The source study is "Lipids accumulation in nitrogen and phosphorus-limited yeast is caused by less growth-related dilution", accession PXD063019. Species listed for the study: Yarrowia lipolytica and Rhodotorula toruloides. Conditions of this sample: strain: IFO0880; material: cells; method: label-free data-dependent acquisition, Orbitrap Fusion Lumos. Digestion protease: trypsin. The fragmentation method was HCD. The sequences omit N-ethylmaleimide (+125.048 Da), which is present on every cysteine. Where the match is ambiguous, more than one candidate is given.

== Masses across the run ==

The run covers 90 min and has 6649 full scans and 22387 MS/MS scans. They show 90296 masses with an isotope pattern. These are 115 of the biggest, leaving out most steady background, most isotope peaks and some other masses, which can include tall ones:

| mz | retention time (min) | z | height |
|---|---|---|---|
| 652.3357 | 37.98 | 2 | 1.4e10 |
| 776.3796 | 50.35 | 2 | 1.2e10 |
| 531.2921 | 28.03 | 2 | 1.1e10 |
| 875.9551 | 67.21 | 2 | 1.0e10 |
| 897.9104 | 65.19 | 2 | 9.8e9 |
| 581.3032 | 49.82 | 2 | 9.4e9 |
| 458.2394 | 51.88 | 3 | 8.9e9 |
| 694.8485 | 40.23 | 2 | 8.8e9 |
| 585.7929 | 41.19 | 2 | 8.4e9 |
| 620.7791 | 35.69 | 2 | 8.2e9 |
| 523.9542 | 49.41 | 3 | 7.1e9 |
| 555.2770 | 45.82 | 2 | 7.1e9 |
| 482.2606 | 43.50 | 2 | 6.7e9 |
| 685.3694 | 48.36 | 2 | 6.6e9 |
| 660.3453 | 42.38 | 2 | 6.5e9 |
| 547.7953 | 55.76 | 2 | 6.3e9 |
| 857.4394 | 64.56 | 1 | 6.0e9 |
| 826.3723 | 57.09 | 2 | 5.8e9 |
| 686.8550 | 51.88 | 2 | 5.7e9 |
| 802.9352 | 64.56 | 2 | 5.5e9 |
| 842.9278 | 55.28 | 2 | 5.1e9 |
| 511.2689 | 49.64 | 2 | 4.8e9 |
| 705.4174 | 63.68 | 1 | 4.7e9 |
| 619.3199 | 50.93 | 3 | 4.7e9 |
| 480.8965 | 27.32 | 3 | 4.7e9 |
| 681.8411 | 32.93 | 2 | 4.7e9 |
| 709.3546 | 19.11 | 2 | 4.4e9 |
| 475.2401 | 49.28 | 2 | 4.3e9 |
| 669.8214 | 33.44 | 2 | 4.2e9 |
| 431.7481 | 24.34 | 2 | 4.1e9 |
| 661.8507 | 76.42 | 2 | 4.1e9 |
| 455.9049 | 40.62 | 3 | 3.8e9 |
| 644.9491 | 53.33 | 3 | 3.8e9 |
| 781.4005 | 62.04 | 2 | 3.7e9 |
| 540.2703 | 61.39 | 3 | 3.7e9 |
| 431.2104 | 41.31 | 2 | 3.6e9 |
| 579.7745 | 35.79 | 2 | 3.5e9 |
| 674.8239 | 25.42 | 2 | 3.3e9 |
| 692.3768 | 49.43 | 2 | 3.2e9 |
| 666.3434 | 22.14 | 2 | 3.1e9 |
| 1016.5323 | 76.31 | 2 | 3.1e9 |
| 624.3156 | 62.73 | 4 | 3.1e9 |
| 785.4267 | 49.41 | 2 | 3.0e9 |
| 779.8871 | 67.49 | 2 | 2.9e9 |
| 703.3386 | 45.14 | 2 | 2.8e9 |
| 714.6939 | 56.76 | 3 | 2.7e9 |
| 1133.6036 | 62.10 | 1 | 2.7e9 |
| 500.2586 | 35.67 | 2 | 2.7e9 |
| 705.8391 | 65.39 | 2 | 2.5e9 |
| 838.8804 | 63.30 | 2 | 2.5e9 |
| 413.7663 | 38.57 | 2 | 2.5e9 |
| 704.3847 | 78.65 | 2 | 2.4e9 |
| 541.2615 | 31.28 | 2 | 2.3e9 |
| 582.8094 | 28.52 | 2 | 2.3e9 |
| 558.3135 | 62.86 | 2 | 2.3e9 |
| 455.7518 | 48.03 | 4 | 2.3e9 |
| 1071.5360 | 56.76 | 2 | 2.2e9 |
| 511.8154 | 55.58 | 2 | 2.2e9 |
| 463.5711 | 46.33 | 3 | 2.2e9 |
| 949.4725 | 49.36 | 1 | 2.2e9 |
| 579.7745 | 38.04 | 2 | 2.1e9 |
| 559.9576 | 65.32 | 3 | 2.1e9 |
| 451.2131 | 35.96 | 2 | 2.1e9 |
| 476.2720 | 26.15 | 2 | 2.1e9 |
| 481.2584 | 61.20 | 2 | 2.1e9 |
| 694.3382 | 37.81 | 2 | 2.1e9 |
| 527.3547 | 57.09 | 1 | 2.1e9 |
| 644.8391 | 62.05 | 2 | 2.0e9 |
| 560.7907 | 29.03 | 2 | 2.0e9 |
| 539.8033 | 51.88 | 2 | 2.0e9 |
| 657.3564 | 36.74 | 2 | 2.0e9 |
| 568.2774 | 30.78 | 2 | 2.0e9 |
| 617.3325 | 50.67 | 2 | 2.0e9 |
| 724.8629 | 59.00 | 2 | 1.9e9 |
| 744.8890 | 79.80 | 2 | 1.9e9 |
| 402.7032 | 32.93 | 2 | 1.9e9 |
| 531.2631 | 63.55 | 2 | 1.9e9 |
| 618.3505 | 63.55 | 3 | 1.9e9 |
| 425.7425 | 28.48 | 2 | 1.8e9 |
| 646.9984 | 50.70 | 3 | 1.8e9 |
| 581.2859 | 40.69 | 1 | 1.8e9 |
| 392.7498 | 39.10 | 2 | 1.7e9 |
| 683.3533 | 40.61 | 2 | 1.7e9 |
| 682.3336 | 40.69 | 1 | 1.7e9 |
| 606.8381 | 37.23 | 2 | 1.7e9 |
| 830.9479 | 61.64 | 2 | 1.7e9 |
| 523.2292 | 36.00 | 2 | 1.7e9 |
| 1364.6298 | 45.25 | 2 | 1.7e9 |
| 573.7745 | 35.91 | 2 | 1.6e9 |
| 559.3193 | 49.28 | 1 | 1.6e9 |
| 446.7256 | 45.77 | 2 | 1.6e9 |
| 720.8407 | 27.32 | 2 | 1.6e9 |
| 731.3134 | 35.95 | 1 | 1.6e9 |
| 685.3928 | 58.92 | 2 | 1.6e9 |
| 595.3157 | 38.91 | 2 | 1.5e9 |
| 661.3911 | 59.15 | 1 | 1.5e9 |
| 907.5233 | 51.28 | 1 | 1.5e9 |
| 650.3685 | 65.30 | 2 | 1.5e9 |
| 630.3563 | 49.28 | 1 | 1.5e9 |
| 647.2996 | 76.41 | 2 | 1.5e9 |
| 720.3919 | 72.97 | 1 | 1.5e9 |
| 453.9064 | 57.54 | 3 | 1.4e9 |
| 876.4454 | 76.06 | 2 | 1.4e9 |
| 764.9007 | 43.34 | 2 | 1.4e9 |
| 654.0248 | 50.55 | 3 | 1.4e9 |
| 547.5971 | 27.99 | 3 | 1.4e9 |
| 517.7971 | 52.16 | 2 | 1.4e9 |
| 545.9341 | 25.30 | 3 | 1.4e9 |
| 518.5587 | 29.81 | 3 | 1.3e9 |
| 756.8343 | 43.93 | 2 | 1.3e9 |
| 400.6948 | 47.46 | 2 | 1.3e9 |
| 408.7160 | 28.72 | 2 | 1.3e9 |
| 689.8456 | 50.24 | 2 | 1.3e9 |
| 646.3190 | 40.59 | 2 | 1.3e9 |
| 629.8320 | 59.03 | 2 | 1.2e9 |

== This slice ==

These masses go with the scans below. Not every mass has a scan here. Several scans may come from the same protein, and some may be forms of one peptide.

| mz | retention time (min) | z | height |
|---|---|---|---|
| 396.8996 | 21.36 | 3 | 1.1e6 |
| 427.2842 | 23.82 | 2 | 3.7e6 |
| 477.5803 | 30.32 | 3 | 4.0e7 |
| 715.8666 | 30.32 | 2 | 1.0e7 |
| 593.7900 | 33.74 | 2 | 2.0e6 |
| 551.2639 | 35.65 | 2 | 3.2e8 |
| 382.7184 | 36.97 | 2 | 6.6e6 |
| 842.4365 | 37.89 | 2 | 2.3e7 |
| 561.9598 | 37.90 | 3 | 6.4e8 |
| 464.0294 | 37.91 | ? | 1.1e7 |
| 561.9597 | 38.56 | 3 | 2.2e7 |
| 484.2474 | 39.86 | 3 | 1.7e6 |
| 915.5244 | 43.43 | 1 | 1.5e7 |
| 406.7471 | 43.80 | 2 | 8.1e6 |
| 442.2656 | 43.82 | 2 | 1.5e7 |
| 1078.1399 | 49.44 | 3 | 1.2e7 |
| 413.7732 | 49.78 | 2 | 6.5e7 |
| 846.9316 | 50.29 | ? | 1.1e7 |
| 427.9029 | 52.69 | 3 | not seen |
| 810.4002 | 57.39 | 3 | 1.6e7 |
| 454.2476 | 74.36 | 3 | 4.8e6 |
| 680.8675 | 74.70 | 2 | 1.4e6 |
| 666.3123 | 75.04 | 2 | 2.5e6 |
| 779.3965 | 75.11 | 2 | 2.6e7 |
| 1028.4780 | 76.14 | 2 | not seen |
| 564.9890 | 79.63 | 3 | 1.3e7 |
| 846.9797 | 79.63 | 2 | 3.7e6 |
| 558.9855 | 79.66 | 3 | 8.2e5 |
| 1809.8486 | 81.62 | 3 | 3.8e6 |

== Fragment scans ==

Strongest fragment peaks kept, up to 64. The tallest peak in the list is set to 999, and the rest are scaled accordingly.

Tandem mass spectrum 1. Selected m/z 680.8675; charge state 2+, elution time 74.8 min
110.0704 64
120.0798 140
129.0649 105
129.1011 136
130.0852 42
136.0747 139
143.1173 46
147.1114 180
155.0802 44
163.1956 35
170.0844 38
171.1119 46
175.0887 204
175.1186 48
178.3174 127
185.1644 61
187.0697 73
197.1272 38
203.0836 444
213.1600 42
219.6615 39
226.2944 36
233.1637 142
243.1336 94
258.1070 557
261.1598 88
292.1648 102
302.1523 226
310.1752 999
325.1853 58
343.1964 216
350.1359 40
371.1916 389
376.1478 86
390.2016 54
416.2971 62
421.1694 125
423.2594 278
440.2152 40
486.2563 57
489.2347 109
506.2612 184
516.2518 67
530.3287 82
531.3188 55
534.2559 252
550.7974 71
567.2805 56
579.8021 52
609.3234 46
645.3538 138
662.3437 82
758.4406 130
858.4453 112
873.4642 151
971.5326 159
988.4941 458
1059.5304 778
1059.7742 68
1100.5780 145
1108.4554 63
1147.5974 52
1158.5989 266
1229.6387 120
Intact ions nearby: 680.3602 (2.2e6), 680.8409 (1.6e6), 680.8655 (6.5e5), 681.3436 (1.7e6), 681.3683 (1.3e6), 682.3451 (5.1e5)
Candidate sequences:
1. FLELCVDLRK (confidence 0.90)
Source protein: Eukaryotic translation initiation factor 3 subunit A (TIF32, A0A511K8Y7)
Fragment matches:
- 147.1114: y1
- 416.2971: y3
- 531.3188: y4
- 858.4453: y6
- 971.5326: y7
- 1100.5780: y8
- 550.7974: y8++
- 261.1598: b2
- 390.2016: b3
- 129.1011: y1-H2O
- 130.0852: y1-NH3
- 233.1637: a2
- 120.0798: F immonium

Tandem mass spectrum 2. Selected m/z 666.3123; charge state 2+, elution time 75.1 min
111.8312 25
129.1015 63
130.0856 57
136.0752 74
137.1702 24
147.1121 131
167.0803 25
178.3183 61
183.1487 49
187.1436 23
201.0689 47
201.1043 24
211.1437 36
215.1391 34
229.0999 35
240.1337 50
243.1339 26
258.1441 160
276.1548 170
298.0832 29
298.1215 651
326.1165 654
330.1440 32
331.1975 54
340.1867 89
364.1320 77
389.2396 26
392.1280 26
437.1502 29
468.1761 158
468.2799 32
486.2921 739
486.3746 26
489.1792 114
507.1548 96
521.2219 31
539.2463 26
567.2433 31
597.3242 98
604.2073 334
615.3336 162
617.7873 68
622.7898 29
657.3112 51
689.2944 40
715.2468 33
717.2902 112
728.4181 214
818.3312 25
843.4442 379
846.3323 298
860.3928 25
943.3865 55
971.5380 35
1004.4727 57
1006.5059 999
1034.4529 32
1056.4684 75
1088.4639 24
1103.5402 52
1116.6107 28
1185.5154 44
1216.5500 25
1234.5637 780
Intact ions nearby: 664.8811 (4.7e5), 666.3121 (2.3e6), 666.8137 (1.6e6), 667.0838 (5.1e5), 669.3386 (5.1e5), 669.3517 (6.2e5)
Candidate sequences:
1. PCYDIEPIEK (confidence 0.99)
Source protein: PROCN (NUC071) domain-domain containing protein (AAT19DRAFT_15176, A0A2T0A6H1)
Fragment matches:
- 147.1121: y1
- 276.1548: y2
- 389.2396: y3
- 486.2921: y4
- 615.3336: y5
- 728.4181: y6
- 843.4442: y7
- 1006.5059: y8
- 1234.5637: y9
- 617.7873: y9++
- 326.1165: b2
- 489.1792: b3
- 604.2073: b4
- 717.2902: b5
- 846.3323: b6
- 943.3865: b7
- 1056.4684: b8
- 1185.5154: b9
- 129.1015: y1-H2O
- 130.0856: y1-NH3
- 258.1441: y2-H2O
- 468.2799: y4-H2O
- 597.3242: y5-H2O
- 1216.5500: y9-H2O
- 298.1215: a2
- 689.2944: a5
- 657.3112: prec-H2O++
- 183.1487: int PI-CO
- 211.1437: int PI
- 215.1391: int IE-CO
- 243.1339: int IE
- 340.1867: int IEP
- 364.1320: int CY-CO
- 392.1280: int CY
- 507.1548: int CYD
- 521.2219: int YDIE
- 136.0752: Y immonium

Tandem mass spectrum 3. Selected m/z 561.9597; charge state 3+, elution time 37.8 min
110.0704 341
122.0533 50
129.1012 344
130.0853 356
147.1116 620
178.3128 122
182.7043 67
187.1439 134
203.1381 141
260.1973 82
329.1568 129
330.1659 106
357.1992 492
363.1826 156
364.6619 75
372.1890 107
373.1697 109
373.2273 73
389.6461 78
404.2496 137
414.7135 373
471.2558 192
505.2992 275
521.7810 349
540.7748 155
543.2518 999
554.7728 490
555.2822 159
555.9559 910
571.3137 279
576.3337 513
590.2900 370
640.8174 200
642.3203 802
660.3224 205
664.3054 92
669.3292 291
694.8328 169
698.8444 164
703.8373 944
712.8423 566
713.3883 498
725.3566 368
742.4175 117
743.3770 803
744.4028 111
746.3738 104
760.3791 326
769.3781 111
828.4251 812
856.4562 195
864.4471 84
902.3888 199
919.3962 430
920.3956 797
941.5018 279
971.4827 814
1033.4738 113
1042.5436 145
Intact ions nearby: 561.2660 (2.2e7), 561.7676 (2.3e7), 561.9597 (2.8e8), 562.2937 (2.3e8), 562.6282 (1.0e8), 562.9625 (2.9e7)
Candidate sequences:
1. RGDVDVTIDHATGSIK (confidence 0.99)
Source protein: Eukaryotic translation initiation factor 3 subunit A (TIF32, A0A511K8Y7)
Fragment matches:
- 147.1116: y1
- 260.1973: y2
- 404.2496: y4
- 505.2992: y5
- 576.3337: y6
- 713.3883: y7
- 357.1992: y7++
- 828.4251: y8
- 414.7135: y8++
- 941.5018: y9
- 471.2558: y9++
- 1042.5436: y10
- 521.7810: y10++
- 571.3137: y11++
- 329.1568: b3
- 543.2518: b5
- 642.3203: b6
- 743.3770: b7
- 372.1890: b7++
- 856.4562: b8
- 971.4827: b9
- 554.7728: b10++
- 590.2900: b11++
- 640.8174: b12++
- 669.3292: b13++
- 712.8423: b14++
- 769.3781: b15++
- 129.1012: y1-H2O
- 130.0853: y1-NH3
- 725.3566: b7-H2O
- 363.1826: b7-H2O++
- 660.3224: b13-H2O++
- 703.8373: b14-H2O++
- 760.3791: b15-H2O++
- 555.9559: prec-H2O+++
- 330.1659: int TID
- 110.0704: H immonium

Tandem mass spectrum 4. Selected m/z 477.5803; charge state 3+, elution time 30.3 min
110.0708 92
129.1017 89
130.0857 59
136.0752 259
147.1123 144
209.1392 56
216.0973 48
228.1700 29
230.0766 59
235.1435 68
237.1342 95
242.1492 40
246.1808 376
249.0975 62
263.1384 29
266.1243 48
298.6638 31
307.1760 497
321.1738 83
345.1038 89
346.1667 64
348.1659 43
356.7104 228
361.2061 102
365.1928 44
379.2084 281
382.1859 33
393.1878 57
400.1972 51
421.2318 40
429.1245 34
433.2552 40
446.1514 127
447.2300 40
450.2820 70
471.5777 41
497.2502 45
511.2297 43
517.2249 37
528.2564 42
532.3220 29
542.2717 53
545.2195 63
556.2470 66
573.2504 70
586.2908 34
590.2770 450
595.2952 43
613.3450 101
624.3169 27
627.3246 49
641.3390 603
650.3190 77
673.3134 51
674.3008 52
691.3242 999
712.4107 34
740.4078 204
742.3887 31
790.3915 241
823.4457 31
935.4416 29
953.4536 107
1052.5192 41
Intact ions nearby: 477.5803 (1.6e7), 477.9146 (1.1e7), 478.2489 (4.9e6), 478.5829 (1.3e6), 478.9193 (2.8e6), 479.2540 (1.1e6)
Candidate sequences:
1. LQHVYVTNDDVK (confidence 0.99)
Source protein: PROCN (NUC071) domain-domain containing protein (AAT19DRAFT_15176, A0A2T0A6H1)
Fragment matches:
- 147.1123: y1
- 246.1808: y2
- 361.2061: y3
- 590.2770: y5
- 691.3242: y6
- 346.1667: y6++
- 790.3915: y7
- 953.4536: y8
- 1052.5192: y9
- 595.2952: y10++
- 242.1492: b2
- 379.2084: b3
- 641.3390: b5
- 321.1738: b5++
- 740.4078: b6
- 421.2318: b7++
- 129.1017: y1-H2O
- 130.0857: y1-NH3
- 228.1700: y2-H2O
- 573.2504: y5-NH3
- 673.3134: y6-H2O
- 674.3008: y6-NH3
- 935.4416: y8-H2O
- 586.2908: y10-H2O++
- 650.3190: y11-H2O++
- 624.3169: b5-NH3
- 823.4457: b7-H2O
- 613.3450: a5
- 712.4107: a6
- 471.5777: prec-H2O+++
- 209.1392: int HV-CO
- 216.0973: int TN
- 230.0766: int ND
- 235.1435: int VY-CO
- 237.1342: int HV
- 263.1384: int VY
- 266.1243: int QH
- 345.1038: int NDD
- 365.1928: int QHV
- 400.1972: int HVY
- 446.1514: int TNDD
- 528.2564: int QHVY
- 110.0708: H immonium
- 136.0752: Y immonium

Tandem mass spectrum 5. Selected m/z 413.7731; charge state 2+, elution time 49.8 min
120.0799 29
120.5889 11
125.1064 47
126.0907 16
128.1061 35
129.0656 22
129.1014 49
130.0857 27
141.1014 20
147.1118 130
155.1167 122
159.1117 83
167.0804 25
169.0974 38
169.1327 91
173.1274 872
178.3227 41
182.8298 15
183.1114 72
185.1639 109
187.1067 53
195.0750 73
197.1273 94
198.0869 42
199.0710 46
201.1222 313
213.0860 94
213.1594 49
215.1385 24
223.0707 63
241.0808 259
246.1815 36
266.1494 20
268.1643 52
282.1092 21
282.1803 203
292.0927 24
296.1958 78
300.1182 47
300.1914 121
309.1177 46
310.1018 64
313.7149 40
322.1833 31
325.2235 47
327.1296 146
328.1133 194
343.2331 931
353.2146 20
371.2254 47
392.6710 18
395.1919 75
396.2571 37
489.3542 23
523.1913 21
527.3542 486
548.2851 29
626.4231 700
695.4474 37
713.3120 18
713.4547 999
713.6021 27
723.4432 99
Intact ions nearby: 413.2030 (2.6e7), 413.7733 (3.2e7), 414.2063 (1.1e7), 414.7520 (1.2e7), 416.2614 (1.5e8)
Candidate sequences:
1. LSVLAPVK (confidence 0.99)
Source protein: Voltage gated chloride channel domain-containing protein (AAT19DRAFT_13261, A0A2T0AE05)
Fragment matches:
- 147.1118: y1
- 246.1815: y2
- 343.2331: y3
- 527.3542: y5
- 626.4231: y6
- 313.7149: y6++
- 713.4547: y7
- 201.1222: b2
- 300.1914: b3
- 129.1014: y1-H2O
- 130.0857: y1-NH3
- 325.2235: y3-H2O
- 396.2571: y4-H2O
- 695.4474: y7-H2O
- 183.1114: b2-H2O
- 282.1803: b3-H2O
- 173.1274: a2
- 141.1014: int AP-CO
- 159.1117: int SV-CO
- 169.0974: int AP
- 169.1327: int PV-CO
- 185.1639: int VL-CO
- 187.1067: int SV
- 197.1273: int PV
- 213.1594: int VL
- 268.1643: int APV
- 371.2254: int SVLA

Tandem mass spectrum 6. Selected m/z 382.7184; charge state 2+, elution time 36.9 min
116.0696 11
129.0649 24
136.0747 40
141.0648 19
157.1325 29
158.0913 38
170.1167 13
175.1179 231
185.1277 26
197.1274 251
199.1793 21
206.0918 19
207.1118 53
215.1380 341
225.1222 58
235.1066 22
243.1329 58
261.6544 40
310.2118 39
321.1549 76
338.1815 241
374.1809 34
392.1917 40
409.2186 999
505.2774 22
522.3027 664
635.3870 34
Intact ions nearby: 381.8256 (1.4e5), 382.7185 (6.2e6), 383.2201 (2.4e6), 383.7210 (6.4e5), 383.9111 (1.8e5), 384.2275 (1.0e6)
Candidate sequences:
1. IELHGVP (confidence 0.75)
2. another sequence or form (confidence 0.25)
Source protein: Eukaryotic translation initiation factor 3 subunit A (TIF32, A0A511K8Y7), if the peptide is right
Fragment matches:
- 116.0696: y1
- 215.1380: y2
- 409.2186: y4
- 522.3027: y5
- 261.6544: y5++
- 243.1329: b2
- 197.1274: y2-H2O
- 225.1222: b2-H2O

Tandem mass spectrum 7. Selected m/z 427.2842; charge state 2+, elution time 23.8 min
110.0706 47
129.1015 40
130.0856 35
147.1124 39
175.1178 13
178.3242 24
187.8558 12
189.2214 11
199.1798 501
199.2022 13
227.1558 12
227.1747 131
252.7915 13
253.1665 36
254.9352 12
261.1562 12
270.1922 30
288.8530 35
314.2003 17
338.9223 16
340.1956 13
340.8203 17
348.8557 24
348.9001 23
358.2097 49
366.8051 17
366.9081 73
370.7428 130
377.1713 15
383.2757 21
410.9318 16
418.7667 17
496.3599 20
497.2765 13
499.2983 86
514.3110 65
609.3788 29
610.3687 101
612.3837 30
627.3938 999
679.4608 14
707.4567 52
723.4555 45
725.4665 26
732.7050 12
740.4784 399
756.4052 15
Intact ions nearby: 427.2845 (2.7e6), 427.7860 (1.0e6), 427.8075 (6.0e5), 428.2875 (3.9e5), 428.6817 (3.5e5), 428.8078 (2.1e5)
Candidate sequences:
1. IILRPNK (confidence 0.75)
2. LLIRPNK (confidence 0.20)
These differ only by I and L, which have the same mass.
Source protein: PROCN (NUC071) domain-domain containing protein (AAT19DRAFT_15176, A0A2T0A6H1)
Fragment matches (best match):
- 147.1124: y1
- 261.1562: y2
- 358.2097: y3
- 514.3110: y4
- 627.3938: y5
- 314.2003: y5++
- 740.4784: y6
- 370.7428: y6++
- 227.1747: b2
- 496.3599: b4
- 707.4567: b6
- 129.1015: y1-H2O
- 130.0856: y1-NH3
- 340.1956: y3-H2O
- 610.3687: y5-NH3
- 723.4555: y6-NH3
- 199.1798: a2
- 679.4608: a6
- 418.7667: prec-NH3++
- 270.1922: int LR
- 383.2757: int ILR

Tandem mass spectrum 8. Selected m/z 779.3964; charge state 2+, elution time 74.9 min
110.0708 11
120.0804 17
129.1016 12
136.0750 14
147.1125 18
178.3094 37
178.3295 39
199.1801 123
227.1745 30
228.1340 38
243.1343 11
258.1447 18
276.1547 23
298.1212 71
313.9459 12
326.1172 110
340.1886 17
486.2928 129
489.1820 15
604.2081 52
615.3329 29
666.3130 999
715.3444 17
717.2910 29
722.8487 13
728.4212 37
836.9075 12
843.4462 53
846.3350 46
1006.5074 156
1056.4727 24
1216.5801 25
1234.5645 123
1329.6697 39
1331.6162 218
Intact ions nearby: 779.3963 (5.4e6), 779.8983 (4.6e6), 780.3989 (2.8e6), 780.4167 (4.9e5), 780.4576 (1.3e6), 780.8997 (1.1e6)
Compared with scan 2, this peptide measures about 226.17 Da heavier. Shared peaks include that scan's y1, y2, y4, y5, y6, y7, y8 and y9. Shifted by that mass: scan 2's b3 to 715.3444 (b5 here).
Candidate sequences:
1. LIPCYDIEPIEK (confidence 0.99)
Source protein: PROCN (NUC071) domain-domain containing protein (AAT19DRAFT_15176, A0A2T0A6H1)
Fragment matches:
- 147.1125: y1
- 276.1547: y2
- 486.2928: y4
- 615.3329: y5
- 728.4212: y6
- 843.4462: y7
- 1006.5074: y8
- 1234.5645: y9
- 1331.6162: y10
- 666.3130: y10++
- 722.8487: y11++
- 227.1745: b2
- 715.3444: b5
- 129.1016: y1-H2O
- 258.1447: y2-H2O
- 199.1801: a2
- 243.1343: int IE
- 298.1212: int PC-CO
- 326.1172: int PC
- 340.1886: int IEP
- 489.1820: int PCY
- 604.2081: int PCYD
- 717.2910: int PCYDI
- 846.3350: int PCYDIE
- 136.0750: Y immonium

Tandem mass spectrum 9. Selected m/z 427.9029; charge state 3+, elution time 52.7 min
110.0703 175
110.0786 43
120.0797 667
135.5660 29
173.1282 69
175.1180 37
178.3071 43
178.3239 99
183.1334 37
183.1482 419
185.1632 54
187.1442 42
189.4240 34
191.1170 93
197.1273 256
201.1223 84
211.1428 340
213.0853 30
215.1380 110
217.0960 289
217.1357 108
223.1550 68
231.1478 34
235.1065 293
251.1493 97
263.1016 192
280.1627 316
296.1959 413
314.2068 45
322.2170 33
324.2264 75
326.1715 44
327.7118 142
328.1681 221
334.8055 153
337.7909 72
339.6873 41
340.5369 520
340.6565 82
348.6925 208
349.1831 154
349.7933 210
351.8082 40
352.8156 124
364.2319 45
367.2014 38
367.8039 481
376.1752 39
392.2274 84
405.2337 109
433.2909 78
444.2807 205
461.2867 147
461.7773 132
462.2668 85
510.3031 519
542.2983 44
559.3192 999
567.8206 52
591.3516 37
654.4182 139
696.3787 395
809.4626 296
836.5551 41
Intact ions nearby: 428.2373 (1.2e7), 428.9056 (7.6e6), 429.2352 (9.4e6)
Candidate sequences:
1. FDPIIHPISSR (confidence 0.99)
Source protein: PROCN (NUC071) domain-domain containing protein (AAT19DRAFT_15176, A0A2T0A6H1)
Fragment matches:
- 175.1180: y1
- 349.1831: y3
- 462.2668: y4
- 559.3192: y5
- 280.1627: y5++
- 696.3787: y6
- 348.6925: y6++
- 809.4626: y7
- 405.2337: y7++
- 461.7773: y8++
- 510.3031: y9++
- 340.5369: y9+++
- 567.8206: y10++
- 263.1016: b2
- 542.2983: y5-NH3
- 339.6873: y6-H2O++
- 235.1065: a2
- 173.1282: int IS-CO
- 183.1482: int PI-CO
- 201.1223: int IS
- 211.1428: int PI
- 213.0853: int DP
- 223.1550: int IH-CO
- 251.1493: int IH
- 324.2264: int PII
- 326.1715: int DPI
- 364.2319: int IIH
- 461.2867: int PIIH
- 110.0703: H immonium
- 120.0797: F immonium

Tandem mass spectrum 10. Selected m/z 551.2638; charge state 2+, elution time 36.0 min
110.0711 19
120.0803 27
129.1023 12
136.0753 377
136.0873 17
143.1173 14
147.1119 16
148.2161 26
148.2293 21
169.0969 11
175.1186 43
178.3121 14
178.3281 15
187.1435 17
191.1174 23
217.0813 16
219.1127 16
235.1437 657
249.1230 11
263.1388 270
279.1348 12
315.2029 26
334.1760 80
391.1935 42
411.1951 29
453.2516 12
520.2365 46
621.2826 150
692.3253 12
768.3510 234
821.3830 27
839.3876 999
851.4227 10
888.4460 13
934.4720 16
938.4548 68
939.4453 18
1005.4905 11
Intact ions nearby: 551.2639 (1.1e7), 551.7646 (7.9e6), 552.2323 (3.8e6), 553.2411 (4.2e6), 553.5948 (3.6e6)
Candidate sequences: no peptide assigned

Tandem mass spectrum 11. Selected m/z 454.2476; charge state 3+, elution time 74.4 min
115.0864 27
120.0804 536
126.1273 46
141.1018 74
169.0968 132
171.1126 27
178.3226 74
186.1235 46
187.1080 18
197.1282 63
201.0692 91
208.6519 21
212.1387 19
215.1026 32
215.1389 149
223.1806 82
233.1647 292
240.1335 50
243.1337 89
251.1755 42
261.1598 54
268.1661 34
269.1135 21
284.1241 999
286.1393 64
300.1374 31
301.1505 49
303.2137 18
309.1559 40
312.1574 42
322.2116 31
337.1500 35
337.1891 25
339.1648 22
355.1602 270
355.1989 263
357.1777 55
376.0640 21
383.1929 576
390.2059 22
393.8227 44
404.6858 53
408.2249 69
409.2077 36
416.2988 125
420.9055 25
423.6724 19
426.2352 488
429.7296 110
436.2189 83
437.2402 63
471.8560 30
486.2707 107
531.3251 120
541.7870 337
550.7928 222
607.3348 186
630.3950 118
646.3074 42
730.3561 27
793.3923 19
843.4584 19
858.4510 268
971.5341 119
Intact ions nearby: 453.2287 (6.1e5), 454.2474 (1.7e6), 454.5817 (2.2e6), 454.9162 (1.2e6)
The same neutral mass as scan 1, in a different charge state and at about the same time. Recurring here: that scan's b2, b3, y3, y4, y6, y7 and y8++.
Candidate sequences:
1. FLELCVDLRK (confidence 0.99)
Source protein: Eukaryotic translation initiation factor 3 subunit A (TIF32, A0A511K8Y7)
Fragment matches:
- 303.2137: y2
- 416.2988: y3
- 208.6519: y3++
- 531.3251: y4
- 630.3950: y5
- 858.4510: y6
- 429.7296: y6++
- 971.5341: y7
- 486.2707: y7++
- 550.7928: y8++
- 607.3348: y9++
- 261.1598: b2
- 390.2059: b3
- 541.7870: y8-H2O++
- 233.1647: a2
- 120.0804: F immonium

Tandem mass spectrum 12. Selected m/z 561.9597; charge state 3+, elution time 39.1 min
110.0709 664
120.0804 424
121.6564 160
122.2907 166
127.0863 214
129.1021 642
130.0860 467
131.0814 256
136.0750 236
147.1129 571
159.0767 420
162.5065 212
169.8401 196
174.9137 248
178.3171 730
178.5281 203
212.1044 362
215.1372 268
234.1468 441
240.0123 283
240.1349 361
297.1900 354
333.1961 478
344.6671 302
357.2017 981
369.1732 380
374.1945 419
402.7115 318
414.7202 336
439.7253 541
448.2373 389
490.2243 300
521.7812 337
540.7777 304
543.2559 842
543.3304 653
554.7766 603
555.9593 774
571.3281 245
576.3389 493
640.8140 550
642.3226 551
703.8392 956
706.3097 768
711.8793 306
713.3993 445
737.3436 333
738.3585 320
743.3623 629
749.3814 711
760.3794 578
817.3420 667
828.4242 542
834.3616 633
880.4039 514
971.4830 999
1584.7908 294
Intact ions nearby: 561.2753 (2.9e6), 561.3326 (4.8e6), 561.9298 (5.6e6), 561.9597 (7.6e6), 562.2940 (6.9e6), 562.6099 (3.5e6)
Same precursor as scan 3. Recurring here: that scan's b12++, y1, y6, y7, y7++, y8, y8++ and y10++.
Candidate sequences:
1. RGDVDVTIDHATGSIK (confidence 0.99)
Source protein: Eukaryotic translation initiation factor 3 subunit A (TIF32, A0A511K8Y7)
Fragment matches:
- 147.1129: y1
- 576.3389: y6
- 713.3993: y7
- 357.2017: y7++
- 828.4242: y8
- 414.7202: y8++
- 521.7812: y10++
- 543.2559: b5
- 642.3226: b6
- 743.3623: b7
- 971.4830: b9
- 554.7766: b10++
- 640.8140: b12++
- 129.1021: y1-H2O
- 130.0860: y1-NH3
- 703.8392: b14-H2O++
- 760.3794: b15-H2O++
- 555.9593: prec-H2O+++
- 131.0814: int TG-CO
- 159.0767: int TG
- 110.0709: H immonium

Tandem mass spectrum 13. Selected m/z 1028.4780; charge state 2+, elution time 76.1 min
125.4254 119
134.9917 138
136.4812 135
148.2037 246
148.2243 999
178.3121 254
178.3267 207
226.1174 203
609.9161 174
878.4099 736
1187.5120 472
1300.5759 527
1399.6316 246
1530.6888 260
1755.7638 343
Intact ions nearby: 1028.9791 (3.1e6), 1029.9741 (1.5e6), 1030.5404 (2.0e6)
Candidate sequences:
1. ATQPQMVLSNM[Oxidation]YDDWLK (confidence 0.90)
Source protein: PROCN (NUC071) domain-domain containing protein (AAT19DRAFT_15176, A0A2T0A6H1)
Fragment matches:
- 1187.5120: y9
- 1300.5759: y10
- 1399.6316: y11
- 1530.6888: y12
- 878.4099: y14++
- 226.1174: int QP

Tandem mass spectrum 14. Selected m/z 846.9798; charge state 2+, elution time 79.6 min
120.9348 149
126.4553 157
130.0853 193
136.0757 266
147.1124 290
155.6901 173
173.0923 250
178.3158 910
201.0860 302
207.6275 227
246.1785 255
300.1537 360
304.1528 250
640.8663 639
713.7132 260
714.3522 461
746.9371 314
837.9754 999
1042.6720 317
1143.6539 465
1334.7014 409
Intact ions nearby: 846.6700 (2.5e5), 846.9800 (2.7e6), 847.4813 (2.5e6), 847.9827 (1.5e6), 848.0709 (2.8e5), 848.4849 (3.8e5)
Candidate sequences:
1. EAVIHTNELLDVLVK (confidence 0.99)
Source protein: PROCN (NUC071) domain-domain containing protein (AAT19DRAFT_15176, A0A2T0A6H1)
Fragment matches:
- 147.1124: y1
- 246.1785: y2
- 1143.6539: y10
- 640.8663: y11++
- 746.9371: y13++
- 201.0860: b2
- 300.1537: b3
- 1334.7014: b12
- 130.0853: y1-NH3
- 173.0923: a2
- 837.9754: prec-H2O++

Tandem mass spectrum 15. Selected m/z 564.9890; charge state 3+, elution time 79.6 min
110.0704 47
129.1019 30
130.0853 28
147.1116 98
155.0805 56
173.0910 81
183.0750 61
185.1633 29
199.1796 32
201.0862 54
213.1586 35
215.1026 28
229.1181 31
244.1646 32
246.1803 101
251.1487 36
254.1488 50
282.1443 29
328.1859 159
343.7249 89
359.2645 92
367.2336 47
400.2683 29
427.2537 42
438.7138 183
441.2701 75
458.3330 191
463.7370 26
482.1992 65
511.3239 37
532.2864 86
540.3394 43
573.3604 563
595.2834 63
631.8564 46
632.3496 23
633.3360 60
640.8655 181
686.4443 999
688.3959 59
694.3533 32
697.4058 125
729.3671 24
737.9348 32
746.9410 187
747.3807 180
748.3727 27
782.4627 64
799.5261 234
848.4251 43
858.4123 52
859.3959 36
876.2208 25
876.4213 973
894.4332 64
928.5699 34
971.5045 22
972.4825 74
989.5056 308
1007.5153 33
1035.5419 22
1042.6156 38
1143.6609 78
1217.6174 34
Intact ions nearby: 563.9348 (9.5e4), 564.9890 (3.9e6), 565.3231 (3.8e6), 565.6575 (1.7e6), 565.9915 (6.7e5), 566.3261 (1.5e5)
Same neutral mass as scan 14, in a different charge state and at about the same time. Recurring here: that scan's b2, y1, y2, y10, y11++ and y13++.
Candidate sequences:
1. EAVIHTNELLDVLVK (confidence 0.99)
Source protein: PROCN (NUC071) domain-domain containing protein (AAT19DRAFT_15176, A0A2T0A6H1)
Fragment matches:
- 147.1116: y1
- 246.1803: y2
- 359.2645: y3
- 458.3330: y4
- 573.3604: y5
- 686.4443: y6
- 343.7249: y6++
- 799.5261: y7
- 400.2683: y7++
- 928.5699: y8
- 1042.6156: y9
- 1143.6609: y10
- 640.8655: y11++
- 697.4058: y12++
- 746.9410: y13++
- 782.4627: y14++
- 201.0862: b2
- 894.4332: b8
- 1007.5153: b9
- 129.1019: y1-H2O
- 130.0853: y1-NH3
- 631.8564: y11-H2O++
- 632.3496: y11-NH3++
- 688.3959: y12-H2O++
- 737.9348: y13-H2O++
- 183.0750: b2-H2O
- 282.1443: b3-H2O
- 532.2864: b5-H2O
- 633.3360: b6-H2O
- 747.3807: b7-H2O
- 876.4213: b8-H2O
- 438.7138: b8-H2O++
- 989.5056: b9-H2O
- 1217.6174: b11-H2O
- 173.0910: a2
- 185.1633: int VI-CO
- 213.1586: int VI
- 215.1026: int DV
- 229.1181: int LD
- 251.1487: int IH
- 328.1859: int LDV
- 427.2537: int DVLV
- 441.2701: int LLDV
- 482.1992: int HTNE
- 110.0704: H immonium

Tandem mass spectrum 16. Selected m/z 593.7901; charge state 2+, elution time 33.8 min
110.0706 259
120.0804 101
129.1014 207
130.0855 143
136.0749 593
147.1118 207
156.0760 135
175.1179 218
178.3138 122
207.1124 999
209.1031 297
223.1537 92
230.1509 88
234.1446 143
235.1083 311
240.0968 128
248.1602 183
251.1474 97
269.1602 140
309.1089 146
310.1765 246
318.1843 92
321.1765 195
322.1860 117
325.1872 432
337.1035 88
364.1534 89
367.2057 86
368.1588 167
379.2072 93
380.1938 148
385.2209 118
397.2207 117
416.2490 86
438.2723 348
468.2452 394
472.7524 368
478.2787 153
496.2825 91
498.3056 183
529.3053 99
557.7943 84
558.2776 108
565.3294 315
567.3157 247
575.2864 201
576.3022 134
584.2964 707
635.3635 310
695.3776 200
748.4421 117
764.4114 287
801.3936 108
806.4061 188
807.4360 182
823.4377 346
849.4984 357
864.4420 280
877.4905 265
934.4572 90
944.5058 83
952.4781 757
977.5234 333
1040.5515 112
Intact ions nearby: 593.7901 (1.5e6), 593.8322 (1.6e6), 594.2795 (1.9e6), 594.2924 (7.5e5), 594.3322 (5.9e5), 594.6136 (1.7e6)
Candidate sequences:
1. AYEQQVFSSK (confidence 0.99)
Source protein: PROCN (NUC071) domain-domain containing protein (AAT19DRAFT_15176, A0A2T0A6H1)
Fragment matches:
- 147.1118: y1
- 234.1446: y2
- 321.1765: y3
- 468.2452: y4
- 567.3157: y5
- 695.3776: y6
- 823.4377: y7
- 952.4781: y8
- 558.2776: y9++
- 235.1083: b2
- 364.1534: b3
- 129.1014: y1-H2O
- 130.0855: y1-NH3
- 806.4061: y7-NH3
- 934.4572: y8-H2O
- 207.1124: a2
- 120.0804: F immonium
- 136.0749: Y immonium

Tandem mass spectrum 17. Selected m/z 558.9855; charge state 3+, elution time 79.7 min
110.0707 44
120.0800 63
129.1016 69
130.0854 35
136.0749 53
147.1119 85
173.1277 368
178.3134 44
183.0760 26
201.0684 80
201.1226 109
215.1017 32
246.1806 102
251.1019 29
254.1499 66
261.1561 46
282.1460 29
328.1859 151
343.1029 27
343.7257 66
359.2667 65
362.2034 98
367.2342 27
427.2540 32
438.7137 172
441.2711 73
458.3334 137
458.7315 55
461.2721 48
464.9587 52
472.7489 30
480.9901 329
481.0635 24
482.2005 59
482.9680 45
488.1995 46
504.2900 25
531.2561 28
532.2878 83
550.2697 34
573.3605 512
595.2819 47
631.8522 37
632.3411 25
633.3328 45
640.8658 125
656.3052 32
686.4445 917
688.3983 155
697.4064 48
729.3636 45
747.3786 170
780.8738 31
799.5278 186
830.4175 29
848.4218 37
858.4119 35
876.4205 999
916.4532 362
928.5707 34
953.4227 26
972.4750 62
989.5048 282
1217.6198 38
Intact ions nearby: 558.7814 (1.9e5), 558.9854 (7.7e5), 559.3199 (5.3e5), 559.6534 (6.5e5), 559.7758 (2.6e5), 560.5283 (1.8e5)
Relative to scan 14, this peptide measures about 18.01 Da lighter. Shared peaks include scan 14's y1, y2 and y11++. Shifted by that mass: scan 14's b2 to 183.0760, b3 to 282.1460.
Candidate sequences:
1. [Glu->pyro-Glu]-EAVIHTNELLDVLVK (confidence 0.70)
2. another sequence or form (confidence 0.30)
Source protein: PROCN (NUC071) domain-domain containing protein (AAT19DRAFT_15176, A0A2T0A6H1), if the peptide is right
Fragment matches:
- 147.1119: y1
- 246.1806: y2
- 359.2667: y3
- 458.3334: y4
- 573.3605: y5
- 686.4445: y6
- 343.7257: y6++
- 799.5278: y7
- 928.5707: y8
- 640.8658: y11++
- 697.4064: y12++
- 183.0760: b2
- 282.1460: b3
- 532.2878: b5
- 633.3328: b6
- 747.3786: b7
- 876.4205: b8
- 438.7137: b8++
- 989.5048: b9
- 1217.6198: b11
- 129.1016: y1-H2O
- 130.0854: y1-NH3
- 631.8522: y11-H2O++
- 688.3983: y12-H2O++
- 729.3636: b7-H2O
- 858.4119: b8-H2O
- 972.4750: b9-NH3
- 254.1499: a3
- 504.2900: a5
- 848.4218: a8
- 215.1017: int DV
- 328.1859: int LDV
- 427.2540: int DVLV
- 441.2711: int LLDV
- 482.2005: int HTNE
- 110.0707: H immonium

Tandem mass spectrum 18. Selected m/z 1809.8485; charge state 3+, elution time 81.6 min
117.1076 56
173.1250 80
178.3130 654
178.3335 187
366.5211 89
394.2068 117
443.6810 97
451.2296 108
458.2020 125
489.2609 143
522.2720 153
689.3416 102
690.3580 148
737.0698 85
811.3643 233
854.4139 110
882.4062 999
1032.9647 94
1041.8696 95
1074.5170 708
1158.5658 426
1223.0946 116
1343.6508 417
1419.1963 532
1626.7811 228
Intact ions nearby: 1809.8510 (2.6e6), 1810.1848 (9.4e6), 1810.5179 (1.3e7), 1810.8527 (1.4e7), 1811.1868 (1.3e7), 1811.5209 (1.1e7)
Candidate sequences: no confident match

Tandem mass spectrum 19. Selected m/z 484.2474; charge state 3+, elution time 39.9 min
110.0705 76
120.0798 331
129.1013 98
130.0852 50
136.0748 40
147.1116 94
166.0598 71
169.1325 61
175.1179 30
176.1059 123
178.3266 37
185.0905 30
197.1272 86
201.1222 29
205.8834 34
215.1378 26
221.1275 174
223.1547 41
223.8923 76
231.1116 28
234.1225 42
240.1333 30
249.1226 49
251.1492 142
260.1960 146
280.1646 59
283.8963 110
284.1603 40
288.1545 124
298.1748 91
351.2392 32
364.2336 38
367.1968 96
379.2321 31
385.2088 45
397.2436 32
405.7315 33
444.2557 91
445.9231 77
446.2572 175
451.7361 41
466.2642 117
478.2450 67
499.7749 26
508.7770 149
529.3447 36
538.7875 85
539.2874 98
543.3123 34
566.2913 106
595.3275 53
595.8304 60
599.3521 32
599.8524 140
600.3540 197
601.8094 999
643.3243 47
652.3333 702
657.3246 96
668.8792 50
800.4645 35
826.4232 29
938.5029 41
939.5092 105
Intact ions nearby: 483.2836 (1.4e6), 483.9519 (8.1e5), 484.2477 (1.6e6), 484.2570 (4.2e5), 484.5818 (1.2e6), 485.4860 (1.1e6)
Candidate sequences:
1. FTADESRDLIQR (confidence 0.99)
Source protein: PROCN (NUC071) domain-domain containing protein (AAT19DRAFT_15176, A0A2T0A6H1)
Fragment matches:
- 175.1179: y1
- 529.3447: y4
- 800.4645: y6
- 444.2557: y7++
- 508.7770: y8++
- 566.2913: y9++
- 601.8094: y10++
- 652.3333: y11++
- 249.1226: b2
- 499.7749: y8-H2O++
- 643.3243: y11-H2O++
- 231.1116: b2-H2O
- 221.1275: a2
- 478.2450: prec-H2O+++
- 120.0798: F immonium

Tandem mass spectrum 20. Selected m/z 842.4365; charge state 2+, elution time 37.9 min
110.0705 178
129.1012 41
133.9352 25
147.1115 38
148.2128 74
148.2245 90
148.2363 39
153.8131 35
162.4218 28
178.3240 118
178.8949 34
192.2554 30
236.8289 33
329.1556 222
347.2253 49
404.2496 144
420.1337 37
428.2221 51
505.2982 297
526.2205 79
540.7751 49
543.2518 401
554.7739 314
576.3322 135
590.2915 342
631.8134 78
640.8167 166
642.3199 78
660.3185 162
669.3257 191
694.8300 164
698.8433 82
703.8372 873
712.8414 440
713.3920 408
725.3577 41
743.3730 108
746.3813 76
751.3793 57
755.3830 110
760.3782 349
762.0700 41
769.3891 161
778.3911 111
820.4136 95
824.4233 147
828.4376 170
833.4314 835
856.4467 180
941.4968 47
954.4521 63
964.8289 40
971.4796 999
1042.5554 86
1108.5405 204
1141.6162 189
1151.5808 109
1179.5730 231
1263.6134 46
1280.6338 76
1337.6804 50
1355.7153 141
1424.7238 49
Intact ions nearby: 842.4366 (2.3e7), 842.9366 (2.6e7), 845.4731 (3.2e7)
The same neutral mass as scan 3, in a different charge state and at about the same time. The peaks in common include scan 3's b15++, y1, y4, y5, y6, y7, y9 and y10.
Candidate sequences:
1. RGDVDVTIDHATGSIK (confidence 0.99)
Source protein: Eukaryotic translation initiation factor 3 subunit A (TIF32, A0A511K8Y7)
Fragment matches:
- 147.1115: y1
- 347.2253: y3
- 404.2496: y4
- 505.2982: y5
- 576.3322: y6
- 713.3920: y7
- 941.4968: y9
- 1042.5554: y10
- 1141.6162: y11
- 1355.7153: y13
- 329.1556: b3
- 428.2221: b4
- 543.2518: b5
- 642.3199: b6
- 743.3730: b7
- 856.4467: b8
- 971.4796: b9
- 1108.5405: b10
- 554.7739: b10++
- 1179.5730: b11
- 590.2915: b11++
- 1280.6338: b12
- 640.8167: b12++
- 669.3257: b13++
- 712.8414: b14++
- 769.3891: b15++
- 129.1012: y1-H2O
- 1337.6804: y13-H2O
- 755.3830: y15-H2O++
- 526.2205: b5-NH3
- 725.3577: b7-H2O
- 954.4521: b9-NH3
- 1263.6134: b12-NH3
- 631.8134: b12-H2O++
- 660.3185: b13-H2O++
- 703.8372: b14-H2O++
- 760.3782: b15-H2O++
- 1151.5808: a11
- 833.4314: prec-H2O++
- 110.0705: H immonium

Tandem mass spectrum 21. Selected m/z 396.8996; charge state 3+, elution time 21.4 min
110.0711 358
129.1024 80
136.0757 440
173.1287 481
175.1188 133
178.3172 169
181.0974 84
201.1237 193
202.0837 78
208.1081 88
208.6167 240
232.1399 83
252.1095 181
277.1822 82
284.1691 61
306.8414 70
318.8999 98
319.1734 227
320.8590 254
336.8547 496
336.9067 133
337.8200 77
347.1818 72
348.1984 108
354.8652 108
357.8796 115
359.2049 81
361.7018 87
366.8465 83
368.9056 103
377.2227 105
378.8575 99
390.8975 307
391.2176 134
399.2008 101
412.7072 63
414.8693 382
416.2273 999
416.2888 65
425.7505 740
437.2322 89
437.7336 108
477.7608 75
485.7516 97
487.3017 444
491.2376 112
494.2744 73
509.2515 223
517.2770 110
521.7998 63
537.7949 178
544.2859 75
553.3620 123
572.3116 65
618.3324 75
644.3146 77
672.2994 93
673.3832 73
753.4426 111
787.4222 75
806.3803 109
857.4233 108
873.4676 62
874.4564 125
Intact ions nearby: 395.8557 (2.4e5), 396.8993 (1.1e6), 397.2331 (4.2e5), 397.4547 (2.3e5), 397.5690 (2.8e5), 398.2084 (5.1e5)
Candidate sequences:
1. QPLPAEHLRK (confidence 0.40)
2. another sequence or form (confidence 0.60)
Source protein: PROCN (NUC071) domain-domain containing protein (AAT19DRAFT_15176, A0A2T0A6H1), if the peptide is right
Fragment matches:
- 553.3620: y4
- 277.1822: y4++
- 753.4426: y6
- 377.2227: y6++
- 425.7505: y7++
- 284.1691: y7+++
- 521.7998: b9++
- 129.1024: y1-H2O
- 208.1081: b2-H2O
- 618.3324: b6-H2O
- 390.8975: prec-H2O+++
- 391.2176: prec-NH3+++
- 110.0711: H immonium

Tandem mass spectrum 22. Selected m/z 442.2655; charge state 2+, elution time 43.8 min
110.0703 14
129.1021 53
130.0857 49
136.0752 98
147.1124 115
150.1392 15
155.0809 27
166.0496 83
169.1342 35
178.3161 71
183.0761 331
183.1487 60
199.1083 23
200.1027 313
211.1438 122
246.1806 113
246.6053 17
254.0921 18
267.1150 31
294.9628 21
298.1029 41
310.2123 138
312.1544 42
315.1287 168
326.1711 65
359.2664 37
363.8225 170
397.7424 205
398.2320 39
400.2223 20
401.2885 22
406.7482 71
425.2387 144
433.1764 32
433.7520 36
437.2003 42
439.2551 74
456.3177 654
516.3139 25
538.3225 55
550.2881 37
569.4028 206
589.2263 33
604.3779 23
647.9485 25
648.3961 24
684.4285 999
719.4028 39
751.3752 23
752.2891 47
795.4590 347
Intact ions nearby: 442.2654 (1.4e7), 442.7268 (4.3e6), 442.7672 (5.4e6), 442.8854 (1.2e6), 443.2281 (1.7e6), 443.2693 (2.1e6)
Candidate sequences:
1. AQDIPLVK (confidence 0.99)
Source protein: PROCN (NUC071) domain-domain containing protein (AAT19DRAFT_15176, A0A2T0A6H1)
Fragment matches:
- 147.1124: y1
- 246.1806: y2
- 359.2664: y3
- 456.3177: y4
- 569.4028: y5
- 684.4285: y6
- 406.7482: y7++
- 200.1027: b2
- 315.1287: b3
- 129.1021: y1-H2O
- 130.0857: y1-NH3
- 795.4590: y7-NH3
- 397.7424: y7-H2O++
- 398.2320: y7-NH3++
- 183.0761: b2-NH3
- 298.1029: b3-NH3
- 719.4028: b7-H2O
- 433.7520: prec-NH3++
- 183.1487: int IP-CO
- 211.1438: int IP
- 310.2123: int PLV
- 326.1711: int DIP
- 439.2551: int DIPL

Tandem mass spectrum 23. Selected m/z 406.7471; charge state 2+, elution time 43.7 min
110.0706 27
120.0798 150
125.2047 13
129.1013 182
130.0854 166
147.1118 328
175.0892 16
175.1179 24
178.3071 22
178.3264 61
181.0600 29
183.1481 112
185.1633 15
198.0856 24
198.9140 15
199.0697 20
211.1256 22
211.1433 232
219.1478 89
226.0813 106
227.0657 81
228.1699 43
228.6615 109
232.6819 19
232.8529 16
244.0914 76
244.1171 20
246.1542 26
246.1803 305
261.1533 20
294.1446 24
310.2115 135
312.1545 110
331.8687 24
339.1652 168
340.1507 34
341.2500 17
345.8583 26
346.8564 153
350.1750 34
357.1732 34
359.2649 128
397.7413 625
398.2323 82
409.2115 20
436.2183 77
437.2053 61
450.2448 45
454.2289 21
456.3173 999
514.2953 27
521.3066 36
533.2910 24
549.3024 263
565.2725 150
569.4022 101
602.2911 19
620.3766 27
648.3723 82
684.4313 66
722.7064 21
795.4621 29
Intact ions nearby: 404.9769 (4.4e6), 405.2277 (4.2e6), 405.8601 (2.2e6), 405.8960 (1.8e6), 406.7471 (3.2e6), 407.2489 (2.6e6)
Relative to scan 22, this peptide measures about 71.04 Da lighter. The peaks in common include scan 22's y1, y2, y3, y4, y5 and y6. Shifted by that mass: that scan's b3 to 244.0914 (b2 here).
Candidate sequences:
1. QDIPLVK (confidence 0.99)
Source protein: PROCN (NUC071) domain-domain containing protein (AAT19DRAFT_15176, A0A2T0A6H1)
Fragment matches:
- 147.1118: y1
- 246.1803: y2
- 359.2649: y3
- 456.3173: y4
- 228.6615: y4++
- 569.4022: y5
- 684.4313: y6
- 244.0914: b2
- 357.1732: b3
- 454.2289: b4
- 129.1013: y1-H2O
- 130.0854: y1-NH3
- 228.1699: y2-H2O
- 226.0813: b2-H2O
- 227.0657: b2-NH3
- 339.1652: b3-H2O
- 340.1507: b3-NH3
- 436.2183: b4-H2O
- 437.2053: b4-NH3
- 549.3024: b5-H2O
- 648.3723: b6-H2O
- 397.7413: prec-H2O++
- 398.2323: prec-NH3++
- 183.1481: int IP-CO
- 211.1433: int IP
- 310.2115: int PLV

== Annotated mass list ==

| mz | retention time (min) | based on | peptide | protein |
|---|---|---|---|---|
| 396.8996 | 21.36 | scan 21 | QPLPAEHLRK (only a guess) | PROCN (NUC071) domain-domain containing protein (A0A2T0A6H1), if the peptide is right |
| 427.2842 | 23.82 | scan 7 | IILRPNK (I or L uncertain) | PROCN (NUC071) domain-domain containing protein (A0A2T0A6H1) |
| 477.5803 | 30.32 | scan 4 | LQHVYVTNDDVK | PROCN (NUC071) domain-domain containing protein (A0A2T0A6H1) |
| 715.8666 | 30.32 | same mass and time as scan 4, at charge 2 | LQHVYVTNDDVK | PROCN (NUC071) domain-domain containing protein (A0A2T0A6H1) |
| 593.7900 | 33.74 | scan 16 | AYEQQVFSSK | PROCN (NUC071) domain-domain containing protein (A0A2T0A6H1) |
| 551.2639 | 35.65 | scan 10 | unknown | - |
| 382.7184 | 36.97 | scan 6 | IELHGVP (uncertain) | TIF32, if the peptide is right |
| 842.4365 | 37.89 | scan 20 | RGDVDVTIDHATGSIK | TIF32 |
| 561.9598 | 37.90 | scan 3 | RGDVDVTIDHATGSIK | TIF32 |
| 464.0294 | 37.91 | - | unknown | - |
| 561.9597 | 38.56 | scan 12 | RGDVDVTIDHATGSIK | TIF32 |
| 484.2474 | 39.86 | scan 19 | FTADESRDLIQR | PROCN (NUC071) domain-domain containing protein (A0A2T0A6H1) |
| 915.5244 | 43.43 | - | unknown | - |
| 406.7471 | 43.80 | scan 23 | QDIPLVK | PROCN (NUC071) domain-domain containing protein (A0A2T0A6H1) |
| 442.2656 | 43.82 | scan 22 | AQDIPLVK | PROCN (NUC071) domain-domain containing protein (A0A2T0A6H1) |
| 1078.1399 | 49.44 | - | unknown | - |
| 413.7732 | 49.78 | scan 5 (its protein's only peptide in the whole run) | LSVLAPVK | Voltage gated chloride channel domain-containing protein (A0A2T0AE05) (rests on one peptide) |
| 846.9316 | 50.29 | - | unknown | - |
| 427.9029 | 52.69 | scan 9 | FDPIIHPISSR | PROCN (NUC071) domain-domain containing protein (A0A2T0A6H1) |
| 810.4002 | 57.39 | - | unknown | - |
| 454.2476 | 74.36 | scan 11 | FLELCVDLRK | TIF32 |
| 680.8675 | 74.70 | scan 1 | FLELCVDLRK | TIF32 |
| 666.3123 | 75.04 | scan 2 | PCYDIEPIEK | PROCN (NUC071) domain-domain containing protein (A0A2T0A6H1) |
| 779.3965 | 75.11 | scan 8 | LIPCYDIEPIEK | PROCN (NUC071) domain-domain containing protein (A0A2T0A6H1) |
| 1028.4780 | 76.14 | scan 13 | ATQPQMVLSNM[Oxidation]YDDWLK | PROCN (NUC071) domain-domain containing protein (A0A2T0A6H1) |
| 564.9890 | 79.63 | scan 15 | EAVIHTNELLDVLVK | PROCN (NUC071) domain-domain containing protein (A0A2T0A6H1) |
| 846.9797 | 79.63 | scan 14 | EAVIHTNELLDVLVK | PROCN (NUC071) domain-domain containing protein (A0A2T0A6H1) |
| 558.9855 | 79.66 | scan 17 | [Glu->pyro-Glu]-EAVIHTNELLDVLVK (uncertain) | PROCN (NUC071) domain-domain containing protein (A0A2T0A6H1), if the peptide is right |
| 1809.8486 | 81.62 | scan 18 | unknown | - |

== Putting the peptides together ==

- Scans 1, 3, 11, 12 and 20: 2 peptides of Eukaryotic translation initiation factor 3 subunit A (TIF32, A0A511K8Y7). These scans cover residues 31-40 and 471-486 of its 2161 residues. Scan 6 may belong here too.
- Scans 2, 4, 7, 8, 9, 13, 14, 15, 16, 19, 22 and 23: 11 peptides of PROCN (NUC071) domain-domain containing protein (AAT19DRAFT_15176, A0A2T0A6H1). These scans cover residues 327-337, 407-414, 891-902, 1087-1098, 1262-1276, 1896-1912, 1939-1945, 2048-2057 and 2074-2085 of its 2321 residues. Scans 17 and 21 may belong here too.